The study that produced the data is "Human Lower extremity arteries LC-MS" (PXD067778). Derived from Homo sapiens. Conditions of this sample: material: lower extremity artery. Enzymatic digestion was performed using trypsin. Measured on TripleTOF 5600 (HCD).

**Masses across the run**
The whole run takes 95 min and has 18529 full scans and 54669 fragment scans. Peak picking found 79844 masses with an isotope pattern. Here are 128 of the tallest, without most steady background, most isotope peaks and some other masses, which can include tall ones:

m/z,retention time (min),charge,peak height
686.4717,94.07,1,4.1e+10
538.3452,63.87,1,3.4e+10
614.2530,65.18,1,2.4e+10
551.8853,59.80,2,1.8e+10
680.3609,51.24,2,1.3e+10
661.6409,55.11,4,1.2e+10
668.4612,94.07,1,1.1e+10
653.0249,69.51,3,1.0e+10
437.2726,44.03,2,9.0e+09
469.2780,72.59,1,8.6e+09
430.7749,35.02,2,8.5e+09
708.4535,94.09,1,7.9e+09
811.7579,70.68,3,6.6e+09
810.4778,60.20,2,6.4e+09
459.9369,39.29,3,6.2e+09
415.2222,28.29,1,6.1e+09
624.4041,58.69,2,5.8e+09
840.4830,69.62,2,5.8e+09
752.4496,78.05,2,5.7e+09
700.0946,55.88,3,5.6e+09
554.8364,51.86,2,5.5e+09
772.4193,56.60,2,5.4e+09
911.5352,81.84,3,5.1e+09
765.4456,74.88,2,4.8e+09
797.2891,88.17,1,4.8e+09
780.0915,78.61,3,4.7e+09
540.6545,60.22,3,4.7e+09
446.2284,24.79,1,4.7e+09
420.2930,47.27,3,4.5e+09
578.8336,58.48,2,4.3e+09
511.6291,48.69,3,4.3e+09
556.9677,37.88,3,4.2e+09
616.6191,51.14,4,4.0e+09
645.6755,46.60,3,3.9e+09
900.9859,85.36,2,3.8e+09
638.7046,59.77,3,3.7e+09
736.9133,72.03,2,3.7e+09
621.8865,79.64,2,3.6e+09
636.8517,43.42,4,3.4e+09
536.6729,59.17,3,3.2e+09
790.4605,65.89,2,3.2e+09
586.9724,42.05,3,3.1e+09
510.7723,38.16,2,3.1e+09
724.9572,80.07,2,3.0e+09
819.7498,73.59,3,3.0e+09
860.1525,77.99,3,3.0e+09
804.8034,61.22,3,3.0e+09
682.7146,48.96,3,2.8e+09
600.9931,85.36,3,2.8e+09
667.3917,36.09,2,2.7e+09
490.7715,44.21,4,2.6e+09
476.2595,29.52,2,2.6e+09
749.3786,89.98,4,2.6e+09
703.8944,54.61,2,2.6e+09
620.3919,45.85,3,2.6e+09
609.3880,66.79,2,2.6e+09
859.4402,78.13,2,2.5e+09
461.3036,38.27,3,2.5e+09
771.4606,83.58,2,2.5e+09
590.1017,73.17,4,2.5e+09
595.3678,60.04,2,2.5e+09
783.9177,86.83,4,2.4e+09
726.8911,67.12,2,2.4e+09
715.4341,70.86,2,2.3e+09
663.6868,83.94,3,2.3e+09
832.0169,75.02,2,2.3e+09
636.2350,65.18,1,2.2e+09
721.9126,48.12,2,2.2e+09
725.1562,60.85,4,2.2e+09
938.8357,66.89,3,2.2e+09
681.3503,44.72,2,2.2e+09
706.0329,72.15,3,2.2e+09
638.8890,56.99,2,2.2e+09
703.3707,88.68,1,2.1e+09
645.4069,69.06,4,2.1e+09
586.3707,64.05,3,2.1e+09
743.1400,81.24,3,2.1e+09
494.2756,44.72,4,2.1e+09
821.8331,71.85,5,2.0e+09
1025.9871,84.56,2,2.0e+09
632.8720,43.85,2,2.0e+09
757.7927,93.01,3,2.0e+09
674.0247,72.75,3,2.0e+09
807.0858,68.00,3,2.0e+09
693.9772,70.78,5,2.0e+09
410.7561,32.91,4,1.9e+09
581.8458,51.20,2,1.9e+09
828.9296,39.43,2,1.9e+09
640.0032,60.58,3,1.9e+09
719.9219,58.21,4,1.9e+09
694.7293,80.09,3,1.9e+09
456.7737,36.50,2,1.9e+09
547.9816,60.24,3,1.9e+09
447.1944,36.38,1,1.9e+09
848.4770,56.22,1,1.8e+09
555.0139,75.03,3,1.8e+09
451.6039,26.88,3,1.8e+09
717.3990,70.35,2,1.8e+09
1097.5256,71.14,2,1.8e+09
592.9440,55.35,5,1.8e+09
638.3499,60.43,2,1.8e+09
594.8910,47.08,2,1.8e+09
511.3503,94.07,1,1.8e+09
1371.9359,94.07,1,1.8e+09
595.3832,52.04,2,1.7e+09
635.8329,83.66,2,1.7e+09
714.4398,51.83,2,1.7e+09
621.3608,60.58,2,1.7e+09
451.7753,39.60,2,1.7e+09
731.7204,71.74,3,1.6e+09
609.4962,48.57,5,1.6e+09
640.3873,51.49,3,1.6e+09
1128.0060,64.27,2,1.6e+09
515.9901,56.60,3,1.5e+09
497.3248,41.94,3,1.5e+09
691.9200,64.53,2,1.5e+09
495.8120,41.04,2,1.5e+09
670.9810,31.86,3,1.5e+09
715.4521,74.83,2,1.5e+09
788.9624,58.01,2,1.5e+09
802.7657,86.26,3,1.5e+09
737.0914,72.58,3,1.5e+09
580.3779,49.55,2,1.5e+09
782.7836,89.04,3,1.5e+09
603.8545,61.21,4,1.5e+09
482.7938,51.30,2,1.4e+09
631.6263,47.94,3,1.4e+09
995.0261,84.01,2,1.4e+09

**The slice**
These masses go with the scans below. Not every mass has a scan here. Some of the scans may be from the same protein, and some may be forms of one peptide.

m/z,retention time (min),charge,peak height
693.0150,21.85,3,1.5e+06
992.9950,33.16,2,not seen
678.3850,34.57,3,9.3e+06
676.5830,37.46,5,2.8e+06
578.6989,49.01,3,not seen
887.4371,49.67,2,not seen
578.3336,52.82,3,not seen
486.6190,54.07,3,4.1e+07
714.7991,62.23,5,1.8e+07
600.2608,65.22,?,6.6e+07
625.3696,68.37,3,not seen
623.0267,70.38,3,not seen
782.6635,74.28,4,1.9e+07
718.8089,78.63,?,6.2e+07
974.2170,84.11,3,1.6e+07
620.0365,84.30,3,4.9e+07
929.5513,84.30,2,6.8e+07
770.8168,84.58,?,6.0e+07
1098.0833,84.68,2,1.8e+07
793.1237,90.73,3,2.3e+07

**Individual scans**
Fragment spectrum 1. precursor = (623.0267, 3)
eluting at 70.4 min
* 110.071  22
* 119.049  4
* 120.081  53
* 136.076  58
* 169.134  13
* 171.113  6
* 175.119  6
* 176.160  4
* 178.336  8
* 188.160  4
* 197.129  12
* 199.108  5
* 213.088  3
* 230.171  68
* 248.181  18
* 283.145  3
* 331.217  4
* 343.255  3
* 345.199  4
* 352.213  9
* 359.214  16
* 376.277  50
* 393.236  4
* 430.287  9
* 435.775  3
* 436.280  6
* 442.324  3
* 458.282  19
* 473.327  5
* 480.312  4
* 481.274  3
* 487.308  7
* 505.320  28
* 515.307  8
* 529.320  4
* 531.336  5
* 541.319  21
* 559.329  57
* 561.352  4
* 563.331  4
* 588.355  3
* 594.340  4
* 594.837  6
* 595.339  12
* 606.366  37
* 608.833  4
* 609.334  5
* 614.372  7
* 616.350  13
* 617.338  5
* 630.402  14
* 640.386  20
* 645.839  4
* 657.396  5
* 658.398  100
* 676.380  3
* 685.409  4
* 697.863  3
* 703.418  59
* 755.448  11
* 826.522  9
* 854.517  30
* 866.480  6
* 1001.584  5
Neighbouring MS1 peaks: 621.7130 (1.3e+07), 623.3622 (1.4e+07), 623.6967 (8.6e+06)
Assigned peaks: 120.081 (immonium F) | 136.076 (immonium Y) | 169.134 (internal VP-28) | 171.113 (internal PT-28) | 197.129 (internal VP) | 199.108 (internal PT) | 230.171 (tag ion) | 331.217 (a1) | 352.213 (y4^2+) | 359.214 (b1) | 376.277 (y1) | 430.287 (a2) | 458.282 (b2) | 487.308 (y2-18) | 505.320 (y2) | 531.336 (a3) | 541.319 (b3-18) | 559.329 (b3) | 588.355 (y3-18) | 606.366 (y3) | 630.402 (a4) | 640.386 (b4-18) | 658.398 (b4) | 685.409 (y4-18) | 703.418 (y4) | 755.448 (b5) | 826.522 (a6) | 854.517 (b6) | 866.480 (y5) | 1001.584 (b7)
Assignment: [TMT6plex]-EVTVPVFYPTEK[TMT6plex], probability 99%
Protein: Cell surface glycoprotein MUC18 (MCAM, P43121)

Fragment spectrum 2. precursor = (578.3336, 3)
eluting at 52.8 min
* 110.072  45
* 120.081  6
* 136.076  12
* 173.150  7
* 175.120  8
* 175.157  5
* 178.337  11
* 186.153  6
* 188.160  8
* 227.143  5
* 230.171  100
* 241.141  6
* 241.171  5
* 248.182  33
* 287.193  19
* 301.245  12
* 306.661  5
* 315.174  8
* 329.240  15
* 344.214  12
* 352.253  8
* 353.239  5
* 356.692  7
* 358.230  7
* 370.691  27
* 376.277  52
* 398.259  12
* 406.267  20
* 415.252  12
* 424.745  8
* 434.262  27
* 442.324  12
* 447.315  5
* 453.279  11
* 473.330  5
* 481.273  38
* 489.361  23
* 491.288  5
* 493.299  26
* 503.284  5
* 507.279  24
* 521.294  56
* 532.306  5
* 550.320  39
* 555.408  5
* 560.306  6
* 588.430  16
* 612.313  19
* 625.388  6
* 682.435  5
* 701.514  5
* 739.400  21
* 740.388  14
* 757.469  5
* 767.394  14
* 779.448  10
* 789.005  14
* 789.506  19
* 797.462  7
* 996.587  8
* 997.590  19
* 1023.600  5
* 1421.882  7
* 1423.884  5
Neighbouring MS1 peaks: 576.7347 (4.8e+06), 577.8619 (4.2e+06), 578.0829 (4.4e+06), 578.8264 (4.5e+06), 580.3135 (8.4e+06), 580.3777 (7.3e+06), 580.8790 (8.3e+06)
Assigned peaks: 110.072 (immonium H) | 136.076 (immonium Y) | 230.171 (tag ion) | 241.141 (b2^2+) | 306.661 (b3^2+) | 344.214 (b1) | 370.691 (b4^2+) | 376.277 (y1) | 453.279 (a2) | 481.273 (b2) | 489.361 (y2) | 588.430 (y3) | 612.313 (b3) | 701.514 (y4)
Assignment: [TMT6plex]-NHMQYEIVIK[TMT6plex], probability 99%
Protein: Inter-alpha-trypsin inhibitor heavy chain H1 (ITIH1, P19827)

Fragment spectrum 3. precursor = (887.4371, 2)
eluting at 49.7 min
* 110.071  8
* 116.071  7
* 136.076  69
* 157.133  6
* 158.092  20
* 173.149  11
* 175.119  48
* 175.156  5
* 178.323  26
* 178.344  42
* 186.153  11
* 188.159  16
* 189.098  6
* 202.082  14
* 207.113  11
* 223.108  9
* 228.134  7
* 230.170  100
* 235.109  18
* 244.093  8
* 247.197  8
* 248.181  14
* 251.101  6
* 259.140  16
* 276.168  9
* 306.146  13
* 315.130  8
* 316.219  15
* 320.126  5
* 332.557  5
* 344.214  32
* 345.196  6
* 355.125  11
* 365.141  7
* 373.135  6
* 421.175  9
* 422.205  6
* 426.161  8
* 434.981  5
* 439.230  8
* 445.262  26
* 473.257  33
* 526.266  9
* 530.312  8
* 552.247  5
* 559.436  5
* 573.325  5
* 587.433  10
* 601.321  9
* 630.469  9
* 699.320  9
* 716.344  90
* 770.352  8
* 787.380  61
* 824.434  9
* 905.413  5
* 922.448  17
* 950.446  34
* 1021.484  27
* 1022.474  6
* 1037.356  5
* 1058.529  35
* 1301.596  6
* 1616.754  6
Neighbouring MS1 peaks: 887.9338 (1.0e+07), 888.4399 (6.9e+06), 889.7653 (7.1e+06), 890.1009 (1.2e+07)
Assigned peaks: 136.076 (immonium Y) | 158.092 (y1-17) | 175.119 (y1) | 202.082 (internal NS) | 207.113 (internal AY-28) | 223.108 (internal SY-28) | 228.134 (internal IN) | 230.170 (tag ion) | 235.109 (internal AY) | 244.093 (internal QD) | 251.101 (internal SY) | 259.140 (y2-17) | 276.168 (y2) | 306.146 (internal AYA) | 315.130 (internal QDA) | 316.219 (a1) | 344.214 (b1) | 355.125 (internal EQD-18) | 373.135 (internal EQD) | 421.175 (internal DAYA) | 422.205 (y3-17) | 439.230 (y3) | 445.262 (a2) | 473.257 (b2) | 526.266 (y4) | 573.325 (a3) | 601.321 (b3) | 699.320 (b4-17) | 716.344 (b4) | 770.352 (b5-17) | 787.380 (b5) | 824.434 (y7) | 922.448 (a6) | 950.446 (b6) | 1021.484 (b7) | 1058.529 (y9)
Assignment: [TMT6plex]-NEQDAYAINSYTR, probability 99%
Protein: Acetyl-CoA acetyltransferase, mitochondrial (ACAT1, P24752)

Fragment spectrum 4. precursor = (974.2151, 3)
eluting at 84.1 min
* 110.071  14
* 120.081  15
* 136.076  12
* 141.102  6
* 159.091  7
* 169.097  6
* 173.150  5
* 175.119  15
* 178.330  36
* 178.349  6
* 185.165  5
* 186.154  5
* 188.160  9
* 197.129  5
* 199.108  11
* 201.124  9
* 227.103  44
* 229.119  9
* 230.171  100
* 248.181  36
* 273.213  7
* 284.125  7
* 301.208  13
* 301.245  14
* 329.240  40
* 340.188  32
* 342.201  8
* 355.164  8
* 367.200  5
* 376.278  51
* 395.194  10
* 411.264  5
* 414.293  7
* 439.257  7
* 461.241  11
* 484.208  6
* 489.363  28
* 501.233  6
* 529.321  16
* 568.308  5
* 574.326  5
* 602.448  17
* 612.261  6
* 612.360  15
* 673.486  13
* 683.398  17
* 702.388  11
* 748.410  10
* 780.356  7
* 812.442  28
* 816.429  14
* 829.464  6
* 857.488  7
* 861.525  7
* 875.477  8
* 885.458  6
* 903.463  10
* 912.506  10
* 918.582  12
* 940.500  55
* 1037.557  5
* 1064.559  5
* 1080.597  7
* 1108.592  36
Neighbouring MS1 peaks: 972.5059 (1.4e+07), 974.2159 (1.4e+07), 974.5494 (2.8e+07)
Assigned peaks: 230.171 (tag ion) | 284.125 (internal PGE) | 301.245 (a1) | 329.240 (b1) | 340.188 (internal PEL) | 355.164 (internal EQP) | 376.278 (y1) | 395.194 (internal PAPE) | 439.257 (internal PELV) | 484.208 (internal PGEAE) | 489.363 (y2) | 602.448 (y3) | 612.360 (b4) | 673.486 (y4) | 683.398 (b5) | 812.442 (b6) | 912.506 (a7) | 918.582 (y7) | 940.500 (b7) | 1037.557 (b8) | 1080.597 (a9) | 1108.592 (b9)
Assignment: [TMT6plex]-VPGEAEQPAPELVEVEVGSTALLK[TMT6plex], probability 99%
Protein: Cell surface glycoprotein MUC18 (MCAM, P43121)

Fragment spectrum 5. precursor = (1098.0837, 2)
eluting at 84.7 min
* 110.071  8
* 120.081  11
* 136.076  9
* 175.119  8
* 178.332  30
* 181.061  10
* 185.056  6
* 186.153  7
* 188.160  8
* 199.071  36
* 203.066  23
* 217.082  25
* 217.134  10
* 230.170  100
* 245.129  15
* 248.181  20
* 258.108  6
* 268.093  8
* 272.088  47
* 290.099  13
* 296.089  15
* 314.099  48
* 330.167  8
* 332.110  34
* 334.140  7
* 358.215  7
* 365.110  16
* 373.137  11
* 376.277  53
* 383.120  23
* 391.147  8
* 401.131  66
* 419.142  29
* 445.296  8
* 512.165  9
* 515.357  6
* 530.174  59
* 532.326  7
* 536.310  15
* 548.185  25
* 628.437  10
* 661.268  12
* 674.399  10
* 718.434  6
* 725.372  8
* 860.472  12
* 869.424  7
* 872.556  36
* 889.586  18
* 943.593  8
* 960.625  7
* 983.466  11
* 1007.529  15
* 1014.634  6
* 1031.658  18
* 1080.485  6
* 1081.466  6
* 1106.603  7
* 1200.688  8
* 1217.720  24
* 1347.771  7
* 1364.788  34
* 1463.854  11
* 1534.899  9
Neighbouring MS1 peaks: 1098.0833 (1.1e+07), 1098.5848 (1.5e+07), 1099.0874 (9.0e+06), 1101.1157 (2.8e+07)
Assigned peaks: 120.081 (immonium F) | 185.056 (internal SD-18) | 199.071 (b2-18) | 203.066 (internal SD) | 217.082 (b2) | 217.134 (internal PF-28) | 230.170 (tag ion) | 245.129 (internal PF) | 258.108 (internal GEA) | 272.088 (internal SDS-18) | 290.099 (internal SDS) | 314.099 (b3-18) | 330.167 (internal SEL) | 332.110 (b3) | 334.140 (internal FGE) | 358.215 (internal PFL) | 376.277 (y1) | 391.147 (a4) | 401.131 (b4-18) | 419.142 (b4) | 515.357 (y2-17) | 530.174 (b5-18) | 548.185 (b5) | 628.437 (y3-17) | 661.268 (b6) | 872.556 (y5-17) | 889.586 (y5) | 943.593 (y6-17) | 960.625 (y6) | 1014.634 (y7-17) | 1031.658 (y7) | 1200.688 (y9-17) | 1217.720 (y9) | 1347.771 (y10-17) | 1364.788 (y10) | 1463.854 (y11) | 1534.899 (y12)
Assignment: [Acetyl]-SSDSELAVFGEAAPFLRK[TMT6plex], probability 99%
Protein: Myosin-2 (MYH2, Q9UKX2)

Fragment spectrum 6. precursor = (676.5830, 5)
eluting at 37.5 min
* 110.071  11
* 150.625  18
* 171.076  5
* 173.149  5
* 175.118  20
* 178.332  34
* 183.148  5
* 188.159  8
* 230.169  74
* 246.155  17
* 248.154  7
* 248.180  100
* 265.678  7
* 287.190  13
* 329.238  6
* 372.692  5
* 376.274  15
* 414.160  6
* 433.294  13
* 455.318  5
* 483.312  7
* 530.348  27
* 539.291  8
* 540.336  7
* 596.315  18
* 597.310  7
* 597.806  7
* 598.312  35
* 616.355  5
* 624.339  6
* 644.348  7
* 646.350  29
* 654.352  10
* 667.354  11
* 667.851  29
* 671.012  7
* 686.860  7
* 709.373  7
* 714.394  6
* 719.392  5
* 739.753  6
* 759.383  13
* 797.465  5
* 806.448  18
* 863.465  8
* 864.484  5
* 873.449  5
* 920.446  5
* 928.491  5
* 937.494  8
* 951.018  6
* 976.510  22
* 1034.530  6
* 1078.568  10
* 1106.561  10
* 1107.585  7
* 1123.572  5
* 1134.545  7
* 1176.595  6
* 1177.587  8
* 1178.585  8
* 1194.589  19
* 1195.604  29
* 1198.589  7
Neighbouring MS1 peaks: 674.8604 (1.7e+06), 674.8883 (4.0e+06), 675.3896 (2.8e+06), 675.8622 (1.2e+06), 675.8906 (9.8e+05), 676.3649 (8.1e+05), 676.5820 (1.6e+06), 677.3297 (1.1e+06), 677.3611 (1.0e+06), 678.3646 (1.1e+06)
Assigned peaks: nothing assigned
Assignment: none found

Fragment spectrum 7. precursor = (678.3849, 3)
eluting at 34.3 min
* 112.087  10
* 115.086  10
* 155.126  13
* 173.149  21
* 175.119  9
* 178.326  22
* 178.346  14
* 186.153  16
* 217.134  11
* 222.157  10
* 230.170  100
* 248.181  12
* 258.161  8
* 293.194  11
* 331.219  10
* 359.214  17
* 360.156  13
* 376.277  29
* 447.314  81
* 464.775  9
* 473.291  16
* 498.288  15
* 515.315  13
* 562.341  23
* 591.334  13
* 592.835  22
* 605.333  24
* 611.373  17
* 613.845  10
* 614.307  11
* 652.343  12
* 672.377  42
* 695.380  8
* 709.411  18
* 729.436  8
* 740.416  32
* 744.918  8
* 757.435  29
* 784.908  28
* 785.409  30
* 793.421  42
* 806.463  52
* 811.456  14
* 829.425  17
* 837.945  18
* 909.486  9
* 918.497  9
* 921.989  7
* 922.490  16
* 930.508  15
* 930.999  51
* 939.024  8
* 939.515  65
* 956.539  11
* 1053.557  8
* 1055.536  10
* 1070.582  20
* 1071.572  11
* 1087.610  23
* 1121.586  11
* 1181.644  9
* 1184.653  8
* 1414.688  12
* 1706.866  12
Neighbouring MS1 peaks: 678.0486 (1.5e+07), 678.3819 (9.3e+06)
Assigned peaks: 112.087 (immonium R-17) | 230.170 (tag ion) | 258.161 (b2^2+) | 331.219 (a1) | 359.214 (b1) | 360.156 (internal PFD) | 376.277 (y1) | 447.314 (y2) | 498.288 (b2-17) | 515.315 (b2) | 562.341 (y3) | 605.333 (b8-17^2+) | 611.373 (b3-17) | 613.845 (b8^2+) | 672.377 (precursor-17^3+) | 709.411 (y4) | 740.416 (b4-17) | 784.908 (b11-17^2+) | 785.409 (b11-17^2+ M+1) | 793.421 (b11^2+) | 806.463 (y5) | 811.456 (b5-17) | 939.515 (b6-17) | 956.539 (b6) | 1053.557 (b7-17) | 1070.582 (b7)
Assignment: [TMT6plex]-ERIEAQNRPFDAK[TMT6plex] via the M+1 peak, probability 99%
Protein: Myosin-2 (MYH2, Q9UKX2)

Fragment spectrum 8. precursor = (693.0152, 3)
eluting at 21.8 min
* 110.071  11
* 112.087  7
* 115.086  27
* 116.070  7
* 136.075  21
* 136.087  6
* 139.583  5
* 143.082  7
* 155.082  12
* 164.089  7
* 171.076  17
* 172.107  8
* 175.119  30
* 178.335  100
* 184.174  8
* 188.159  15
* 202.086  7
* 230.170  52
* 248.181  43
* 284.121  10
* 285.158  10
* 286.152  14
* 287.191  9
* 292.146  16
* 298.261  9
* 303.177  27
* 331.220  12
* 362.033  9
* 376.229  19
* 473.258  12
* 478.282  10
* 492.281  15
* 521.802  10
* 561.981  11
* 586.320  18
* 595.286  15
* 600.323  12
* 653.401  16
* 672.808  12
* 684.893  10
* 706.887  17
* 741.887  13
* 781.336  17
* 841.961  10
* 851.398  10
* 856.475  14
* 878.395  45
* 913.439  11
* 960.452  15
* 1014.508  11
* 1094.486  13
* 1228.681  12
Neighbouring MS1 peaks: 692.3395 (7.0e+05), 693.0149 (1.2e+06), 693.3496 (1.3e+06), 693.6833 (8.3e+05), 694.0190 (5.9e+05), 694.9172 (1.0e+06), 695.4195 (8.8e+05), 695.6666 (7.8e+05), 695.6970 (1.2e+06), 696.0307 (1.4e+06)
Assigned peaks: 112.087 (immonium R-17) | 136.075 (immonium Y) | 175.119 (y1) | 230.170 (tag ion) | 284.121 (internal EPG) | 286.152 (y2-17) | 303.177 (y2) | 492.281 (b7^2+) | 595.286 (y4) | 600.323 (b9^2+) | 653.401 (b4-17) | 741.887 (b12^2+) | 781.336 (y6) | 878.395 (y7) | 1094.486 (y9)
Assignment: [TMT6plex]-VRQGQGQSEPGEYEQR, probability 90%
Protein: Cell surface glycoprotein MUC18 (MCAM, P43121)

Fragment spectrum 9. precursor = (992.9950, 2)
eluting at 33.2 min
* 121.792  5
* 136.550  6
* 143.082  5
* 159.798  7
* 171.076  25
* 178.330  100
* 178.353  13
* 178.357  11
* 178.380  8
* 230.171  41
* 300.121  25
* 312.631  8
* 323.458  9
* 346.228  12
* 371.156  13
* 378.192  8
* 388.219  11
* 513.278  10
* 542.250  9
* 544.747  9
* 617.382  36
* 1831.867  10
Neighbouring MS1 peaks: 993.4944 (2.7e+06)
Assigned peaks: nothing assigned
Assignment: no reliable match

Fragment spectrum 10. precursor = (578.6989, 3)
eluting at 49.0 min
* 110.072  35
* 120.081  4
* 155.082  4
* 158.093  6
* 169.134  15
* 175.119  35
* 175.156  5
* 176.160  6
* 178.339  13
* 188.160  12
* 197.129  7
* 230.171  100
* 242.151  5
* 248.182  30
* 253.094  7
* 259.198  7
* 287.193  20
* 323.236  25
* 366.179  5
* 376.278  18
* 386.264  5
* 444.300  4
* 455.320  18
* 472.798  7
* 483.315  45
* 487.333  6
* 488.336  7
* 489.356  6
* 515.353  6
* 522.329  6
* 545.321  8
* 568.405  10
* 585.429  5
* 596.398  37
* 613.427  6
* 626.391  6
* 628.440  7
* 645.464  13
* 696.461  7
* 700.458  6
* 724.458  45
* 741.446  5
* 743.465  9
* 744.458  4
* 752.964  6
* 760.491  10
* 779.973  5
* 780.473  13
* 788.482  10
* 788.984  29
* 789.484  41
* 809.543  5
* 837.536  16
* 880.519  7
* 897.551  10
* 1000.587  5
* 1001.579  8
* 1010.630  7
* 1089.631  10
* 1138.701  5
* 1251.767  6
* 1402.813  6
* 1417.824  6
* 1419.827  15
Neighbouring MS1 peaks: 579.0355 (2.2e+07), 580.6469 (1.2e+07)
Assigned peaks: 110.072 (immonium H) | 158.093 (y1-17) | 169.134 (internal PV-28) | 175.119 (y1) | 197.129 (internal PV) | 230.171 (tag ion) | 242.151 (internal LQ) | 253.094 (internal HD) | 259.198 (a1) | 287.193 (b1) | 323.236 (y3^2+) | 366.179 (internal LHD) | 455.320 (a3) | 483.315 (b3) | 515.353 (y2-17) | 545.321 (b8^2+) | 568.405 (a4) | 596.398 (b4) | 626.391 (y8^2+) | 628.440 (y3-17) | 645.464 (y3) | 696.461 (a5) | 724.458 (b5) | 743.465 (y4-17) | 760.491 (y4) | 809.543 (a6) | 837.536 (b6) | 880.519 (y5-17) | 897.551 (y5) | 1010.630 (y6) | 1089.631 (b8) | 1138.701 (y7)
Assignment: [TMT6plex]-GPVLQLHDLK[TMT6plex]R, probability 99%
Protein: Cell surface glycoprotein MUC18 (MCAM, P43121)

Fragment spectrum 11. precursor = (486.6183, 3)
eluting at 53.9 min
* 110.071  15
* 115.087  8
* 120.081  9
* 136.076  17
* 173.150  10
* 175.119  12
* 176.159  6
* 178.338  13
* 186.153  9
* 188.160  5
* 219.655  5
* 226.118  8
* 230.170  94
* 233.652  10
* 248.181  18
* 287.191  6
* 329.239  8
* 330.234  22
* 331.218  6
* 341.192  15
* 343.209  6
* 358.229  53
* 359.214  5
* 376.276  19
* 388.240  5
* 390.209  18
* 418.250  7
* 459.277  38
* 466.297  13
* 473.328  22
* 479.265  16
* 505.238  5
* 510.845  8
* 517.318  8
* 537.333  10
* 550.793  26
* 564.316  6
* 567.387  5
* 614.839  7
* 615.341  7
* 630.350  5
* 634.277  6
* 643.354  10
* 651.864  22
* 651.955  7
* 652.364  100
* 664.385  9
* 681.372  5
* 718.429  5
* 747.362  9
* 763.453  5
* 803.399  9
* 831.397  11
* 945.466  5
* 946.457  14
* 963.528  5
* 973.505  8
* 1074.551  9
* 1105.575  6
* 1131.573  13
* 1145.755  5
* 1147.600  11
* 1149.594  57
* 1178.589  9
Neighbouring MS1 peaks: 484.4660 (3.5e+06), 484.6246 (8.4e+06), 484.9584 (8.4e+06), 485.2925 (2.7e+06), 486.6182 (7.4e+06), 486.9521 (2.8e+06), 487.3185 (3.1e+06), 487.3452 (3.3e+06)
Assigned peaks: 120.081 (immonium F) | 230.170 (tag ion) | 331.218 (b1) | 376.276 (y1) | 418.250 (b2) | 473.328 (y2) | 517.318 (b3) | 564.316 (y8^2+) | 664.385 (b4) | 763.453 (b5)
Assignment: [TMT6plex]-TSVFVAEPK[TMT6plex] + a sodium ion in place of a proton (+21.982 Da) (site open), probability 40%; else none of these, probability 60%
Protein: Myosin-2 (MYH2, Q9UKX2) (or a close relative), if the peptide is right

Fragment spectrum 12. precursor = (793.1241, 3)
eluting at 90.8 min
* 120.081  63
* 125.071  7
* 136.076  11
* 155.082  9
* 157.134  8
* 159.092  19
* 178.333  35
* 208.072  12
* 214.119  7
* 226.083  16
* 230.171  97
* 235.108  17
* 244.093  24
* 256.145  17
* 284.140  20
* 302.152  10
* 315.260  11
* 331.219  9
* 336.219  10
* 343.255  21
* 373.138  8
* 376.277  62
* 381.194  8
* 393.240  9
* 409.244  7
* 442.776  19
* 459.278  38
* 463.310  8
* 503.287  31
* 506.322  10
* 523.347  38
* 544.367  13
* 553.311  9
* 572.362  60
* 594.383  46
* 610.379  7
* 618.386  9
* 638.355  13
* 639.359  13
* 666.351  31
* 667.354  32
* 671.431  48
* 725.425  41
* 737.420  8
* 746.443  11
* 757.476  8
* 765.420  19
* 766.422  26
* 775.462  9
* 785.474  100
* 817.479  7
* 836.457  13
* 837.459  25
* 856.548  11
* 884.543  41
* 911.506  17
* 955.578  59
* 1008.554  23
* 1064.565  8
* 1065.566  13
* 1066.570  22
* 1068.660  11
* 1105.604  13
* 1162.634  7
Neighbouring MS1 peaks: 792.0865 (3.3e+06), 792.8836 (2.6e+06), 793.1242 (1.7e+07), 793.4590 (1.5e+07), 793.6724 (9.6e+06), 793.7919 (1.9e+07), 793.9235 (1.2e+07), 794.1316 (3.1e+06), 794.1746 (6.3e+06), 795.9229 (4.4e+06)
Assigned peaks: 120.081 (immonium F) | 155.082 (internal GP) | 159.092 (immonium W) | 214.119 (internal VN) | 230.171 (tag ion) | 256.145 (internal PW-28) | 284.140 (internal PW) | 302.152 (internal FGP) | 331.219 (b1) | 376.277 (y1) | 381.194 (internal PPW) | 459.278 (b2) | 506.322 (y2-17) | 523.347 (y2) | 544.367 (a3) | 553.311 (y7^2+) | 572.362 (b3) | 594.383 (y3) | 671.431 (b4) | 725.425 (y4) | 757.476 (a5) | 785.474 (b5) | 856.548 (a6) | 884.543 (b6) | 911.506 (y5) | 955.578 (b7) | 1008.554 (y6) | 1068.660 (b8) | 1105.604 (y7) | 1162.634 (y8)
Assignment: [TMT6plex]-TQLVNVAIFGPPWMAFK[TMT6plex], probability 99%
Protein: Cell surface glycoprotein MUC18 (MCAM, P43121)

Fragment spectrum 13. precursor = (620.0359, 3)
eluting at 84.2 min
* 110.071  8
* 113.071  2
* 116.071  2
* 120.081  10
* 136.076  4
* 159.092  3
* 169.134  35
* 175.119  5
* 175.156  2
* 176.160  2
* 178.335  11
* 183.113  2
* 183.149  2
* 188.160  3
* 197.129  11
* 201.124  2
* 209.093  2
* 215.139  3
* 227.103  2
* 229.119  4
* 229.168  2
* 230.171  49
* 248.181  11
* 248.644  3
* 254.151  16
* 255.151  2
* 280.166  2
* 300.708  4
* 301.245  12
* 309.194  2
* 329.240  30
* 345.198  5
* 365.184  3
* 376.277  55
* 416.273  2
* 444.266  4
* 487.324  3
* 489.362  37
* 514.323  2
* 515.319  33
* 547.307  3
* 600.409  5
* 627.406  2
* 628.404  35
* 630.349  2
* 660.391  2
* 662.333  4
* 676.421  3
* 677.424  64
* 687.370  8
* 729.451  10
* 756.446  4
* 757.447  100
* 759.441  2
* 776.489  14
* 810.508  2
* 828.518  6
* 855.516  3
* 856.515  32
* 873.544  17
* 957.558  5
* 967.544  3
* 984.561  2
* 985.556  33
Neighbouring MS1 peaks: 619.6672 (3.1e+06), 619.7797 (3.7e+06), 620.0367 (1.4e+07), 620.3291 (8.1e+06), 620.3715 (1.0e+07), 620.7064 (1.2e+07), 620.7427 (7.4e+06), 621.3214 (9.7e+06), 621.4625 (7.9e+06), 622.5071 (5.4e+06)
Assigned peaks: 159.092 (immonium W) | 169.134 (internal PV-28) | 197.129 (internal PV) | 201.124 (internal EV-28) | 209.093 (internal EP-18) | 227.103 (internal EP) | 229.119 (internal EV) | 230.171 (tag ion) | 254.151 (internal PVG) | 301.245 (a1) | 329.240 (b1) | 376.277 (y1) | 487.324 (a2) | 489.362 (y2) | 515.319 (b2) | 600.409 (a3) | 628.404 (b3) | 660.391 (y4-17) | 677.424 (y4) | 729.451 (a4) | 757.447 (b4) | 776.489 (y5) | 828.518 (a5) | 856.515 (b5) | 873.544 (y6) | 957.558 (a6) | 967.544 (b6-18) | 985.556 (b6)
Assignment: [TMT6plex]-VWLEVEPVGMLK[TMT6plex], probability 99%
Protein: Cell surface glycoprotein MUC18 (MCAM, P43121)

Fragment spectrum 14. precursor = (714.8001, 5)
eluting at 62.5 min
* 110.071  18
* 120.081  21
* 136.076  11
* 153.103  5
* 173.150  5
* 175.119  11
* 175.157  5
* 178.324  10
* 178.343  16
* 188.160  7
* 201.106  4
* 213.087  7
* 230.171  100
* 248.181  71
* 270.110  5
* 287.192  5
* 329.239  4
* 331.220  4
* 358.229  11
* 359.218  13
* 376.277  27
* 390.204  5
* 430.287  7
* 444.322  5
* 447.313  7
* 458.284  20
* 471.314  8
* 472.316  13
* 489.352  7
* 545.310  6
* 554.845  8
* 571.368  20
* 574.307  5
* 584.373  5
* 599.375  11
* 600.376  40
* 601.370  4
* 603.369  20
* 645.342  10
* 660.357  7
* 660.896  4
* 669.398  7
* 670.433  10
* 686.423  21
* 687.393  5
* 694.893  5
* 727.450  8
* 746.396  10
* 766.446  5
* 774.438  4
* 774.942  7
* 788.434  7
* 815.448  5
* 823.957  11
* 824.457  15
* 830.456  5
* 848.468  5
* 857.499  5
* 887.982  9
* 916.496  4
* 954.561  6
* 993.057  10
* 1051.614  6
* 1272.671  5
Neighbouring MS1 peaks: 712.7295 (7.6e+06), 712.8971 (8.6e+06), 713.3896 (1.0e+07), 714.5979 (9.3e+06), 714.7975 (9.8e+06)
Assigned peaks: 120.081 (immonium F) | 136.076 (immonium Y) | 230.171 (tag ion) | 331.220 (b1) | 376.277 (y1) | 554.845 (y5^2+) | 574.307 (b4) | 603.369 (y6^2+) | 645.342 (b5) | 746.396 (b6) | 766.446 (b11^2+) | 774.438 (y9^2+) | 774.942 (y9^2+ M+1) | 815.448 (b12-17^2+) | 823.957 (b12^2+) | 824.457 (b12^2+ M+1) | 887.982 (b13^2+)
Assignment: [TMT6plex]-TEGGATLTVK[TMT6plex]DDQVFPMNPPK[TMT6plex]YDK[TMT6plex] via the M+2 peak, probability 85%; else none of these, probability 15%
Protein: Myosin-2 (MYH2, Q9UKX2)

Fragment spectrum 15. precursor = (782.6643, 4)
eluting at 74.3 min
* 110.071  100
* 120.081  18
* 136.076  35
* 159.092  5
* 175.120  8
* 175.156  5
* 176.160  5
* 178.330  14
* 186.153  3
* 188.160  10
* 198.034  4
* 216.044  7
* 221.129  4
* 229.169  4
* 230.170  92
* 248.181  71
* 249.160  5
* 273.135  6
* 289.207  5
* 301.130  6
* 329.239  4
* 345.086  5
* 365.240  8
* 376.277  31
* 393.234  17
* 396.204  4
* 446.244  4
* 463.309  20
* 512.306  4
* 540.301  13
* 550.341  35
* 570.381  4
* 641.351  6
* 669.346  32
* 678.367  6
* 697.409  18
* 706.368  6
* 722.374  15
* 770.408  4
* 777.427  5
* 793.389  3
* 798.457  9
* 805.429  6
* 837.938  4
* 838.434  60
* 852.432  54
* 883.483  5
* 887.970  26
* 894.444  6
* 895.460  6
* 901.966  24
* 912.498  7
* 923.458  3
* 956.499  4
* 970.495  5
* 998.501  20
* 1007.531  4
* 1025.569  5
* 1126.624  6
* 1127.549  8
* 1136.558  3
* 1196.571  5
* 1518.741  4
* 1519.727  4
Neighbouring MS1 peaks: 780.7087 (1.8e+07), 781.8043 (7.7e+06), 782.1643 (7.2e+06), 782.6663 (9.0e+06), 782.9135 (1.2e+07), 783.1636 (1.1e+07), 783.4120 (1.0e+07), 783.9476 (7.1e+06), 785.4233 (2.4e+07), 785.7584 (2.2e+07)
Assigned peaks: nothing assigned
Assignment: unidentified

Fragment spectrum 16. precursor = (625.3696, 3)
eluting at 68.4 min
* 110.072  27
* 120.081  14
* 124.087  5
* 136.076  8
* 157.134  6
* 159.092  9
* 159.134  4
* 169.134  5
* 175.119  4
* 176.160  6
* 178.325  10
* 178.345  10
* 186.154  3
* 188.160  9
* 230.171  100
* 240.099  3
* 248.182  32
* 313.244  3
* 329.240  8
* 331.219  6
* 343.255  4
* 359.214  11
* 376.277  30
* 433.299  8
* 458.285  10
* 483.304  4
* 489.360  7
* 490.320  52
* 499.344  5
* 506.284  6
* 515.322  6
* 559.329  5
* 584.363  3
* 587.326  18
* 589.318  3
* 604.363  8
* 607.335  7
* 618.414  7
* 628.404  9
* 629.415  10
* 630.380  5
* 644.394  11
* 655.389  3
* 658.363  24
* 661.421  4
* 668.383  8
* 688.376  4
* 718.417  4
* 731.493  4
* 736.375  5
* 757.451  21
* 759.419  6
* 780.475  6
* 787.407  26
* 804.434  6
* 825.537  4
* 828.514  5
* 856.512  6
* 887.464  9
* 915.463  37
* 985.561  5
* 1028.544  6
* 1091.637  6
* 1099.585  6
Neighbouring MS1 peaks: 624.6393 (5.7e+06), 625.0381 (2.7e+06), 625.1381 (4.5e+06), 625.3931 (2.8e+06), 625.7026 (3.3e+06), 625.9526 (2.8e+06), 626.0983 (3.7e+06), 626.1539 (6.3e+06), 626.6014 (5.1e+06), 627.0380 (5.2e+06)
Compared with scan 13, this peptide measures about 16.00 Da heavier. The peaks in common include scan 13's b1, b2, b3, b4, b5, b6, y1 and y2.
Assigned peaks: 159.092 (immonium W) | 230.171 (tag ion) | 329.240 (b1) | 376.277 (y1) | 489.360 (y2) | 515.322 (b2) | 559.329 (y8^2+) | 628.404 (b3) | 757.451 (b4) | 825.537 (y6-64) | 856.512 (b5) | 985.561 (b6)
Assignment: [TMT6plex]-VWLEVEPVGM[Oxidation]LK[TMT6plex], probability 99%
Protein: Cell surface glycoprotein MUC18 (MCAM, P43121)

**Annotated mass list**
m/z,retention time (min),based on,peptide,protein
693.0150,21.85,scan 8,[TMT6plex]-VRQGQGQSEPGEYEQR,MCAM
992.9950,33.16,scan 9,unknown,-
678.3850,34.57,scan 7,[TMT6plex]-ERIEAQNRPFDAK[TMT6plex] via the M+1 peak,MYH2
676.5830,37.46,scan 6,unknown,-
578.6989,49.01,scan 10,[TMT6plex]-GPVLQLHDLK[TMT6plex]R,MCAM
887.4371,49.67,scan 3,[TMT6plex]-NEQDAYAINSYTR,ACAT1
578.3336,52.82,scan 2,[TMT6plex]-NHMQYEIVIK[TMT6plex],ITIH1
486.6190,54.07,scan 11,"[TMT6plex]-TSVFVAEPK[TMT6plex] plus a sodium ion in place of a proton (+21.982 Da), site not determined (only a guess)","MYH2 (or a close relative), if the peptide is right"
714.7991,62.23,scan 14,[TMT6plex]-TEGGATLTVK[TMT6plex]DDQVFPMNPPK[TMT6plex]YDK[TMT6plex] via the M+2 peak,MYH2
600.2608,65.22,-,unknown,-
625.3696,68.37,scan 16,[TMT6plex]-VWLEVEPVGM[Oxidation]LK[TMT6plex],MCAM
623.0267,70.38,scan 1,[TMT6plex]-EVTVPVFYPTEK[TMT6plex],MCAM
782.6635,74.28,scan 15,unknown,-
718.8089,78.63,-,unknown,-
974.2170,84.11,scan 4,[TMT6plex]-VPGEAEQPAPELVEVEVGSTALLK[TMT6plex],MCAM
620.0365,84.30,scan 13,[TMT6plex]-VWLEVEPVGMLK[TMT6plex],MCAM
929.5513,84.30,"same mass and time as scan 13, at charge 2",[TMT6plex]-VWLEVEPVGMLK[TMT6plex],MCAM
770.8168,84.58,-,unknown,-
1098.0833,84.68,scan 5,[Acetyl]-SSDSELAVFGEAAPFLRK[TMT6plex],MYH2
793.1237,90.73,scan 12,[TMT6plex]-TQLVNVAIFGPPWMAFK[TMT6plex],MCAM

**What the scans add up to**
- Scans 1, 4, 8, 10, 12, 13 and 16: 6 peptides of Cell surface glycoprotein MUC18 (MCAM, P43121). These scans cover residues 24-47, 76-91, 240-263, 389-399 and 420-436 of its 646 residues.
- Scans 5, 7 and 14: 3 peptides of Myosin-2 (MYH2, Q9UKX2). These scans cover residues 2-19, 23-35 and 64-87 of its 1941 residues. Scan 11 may belong here too.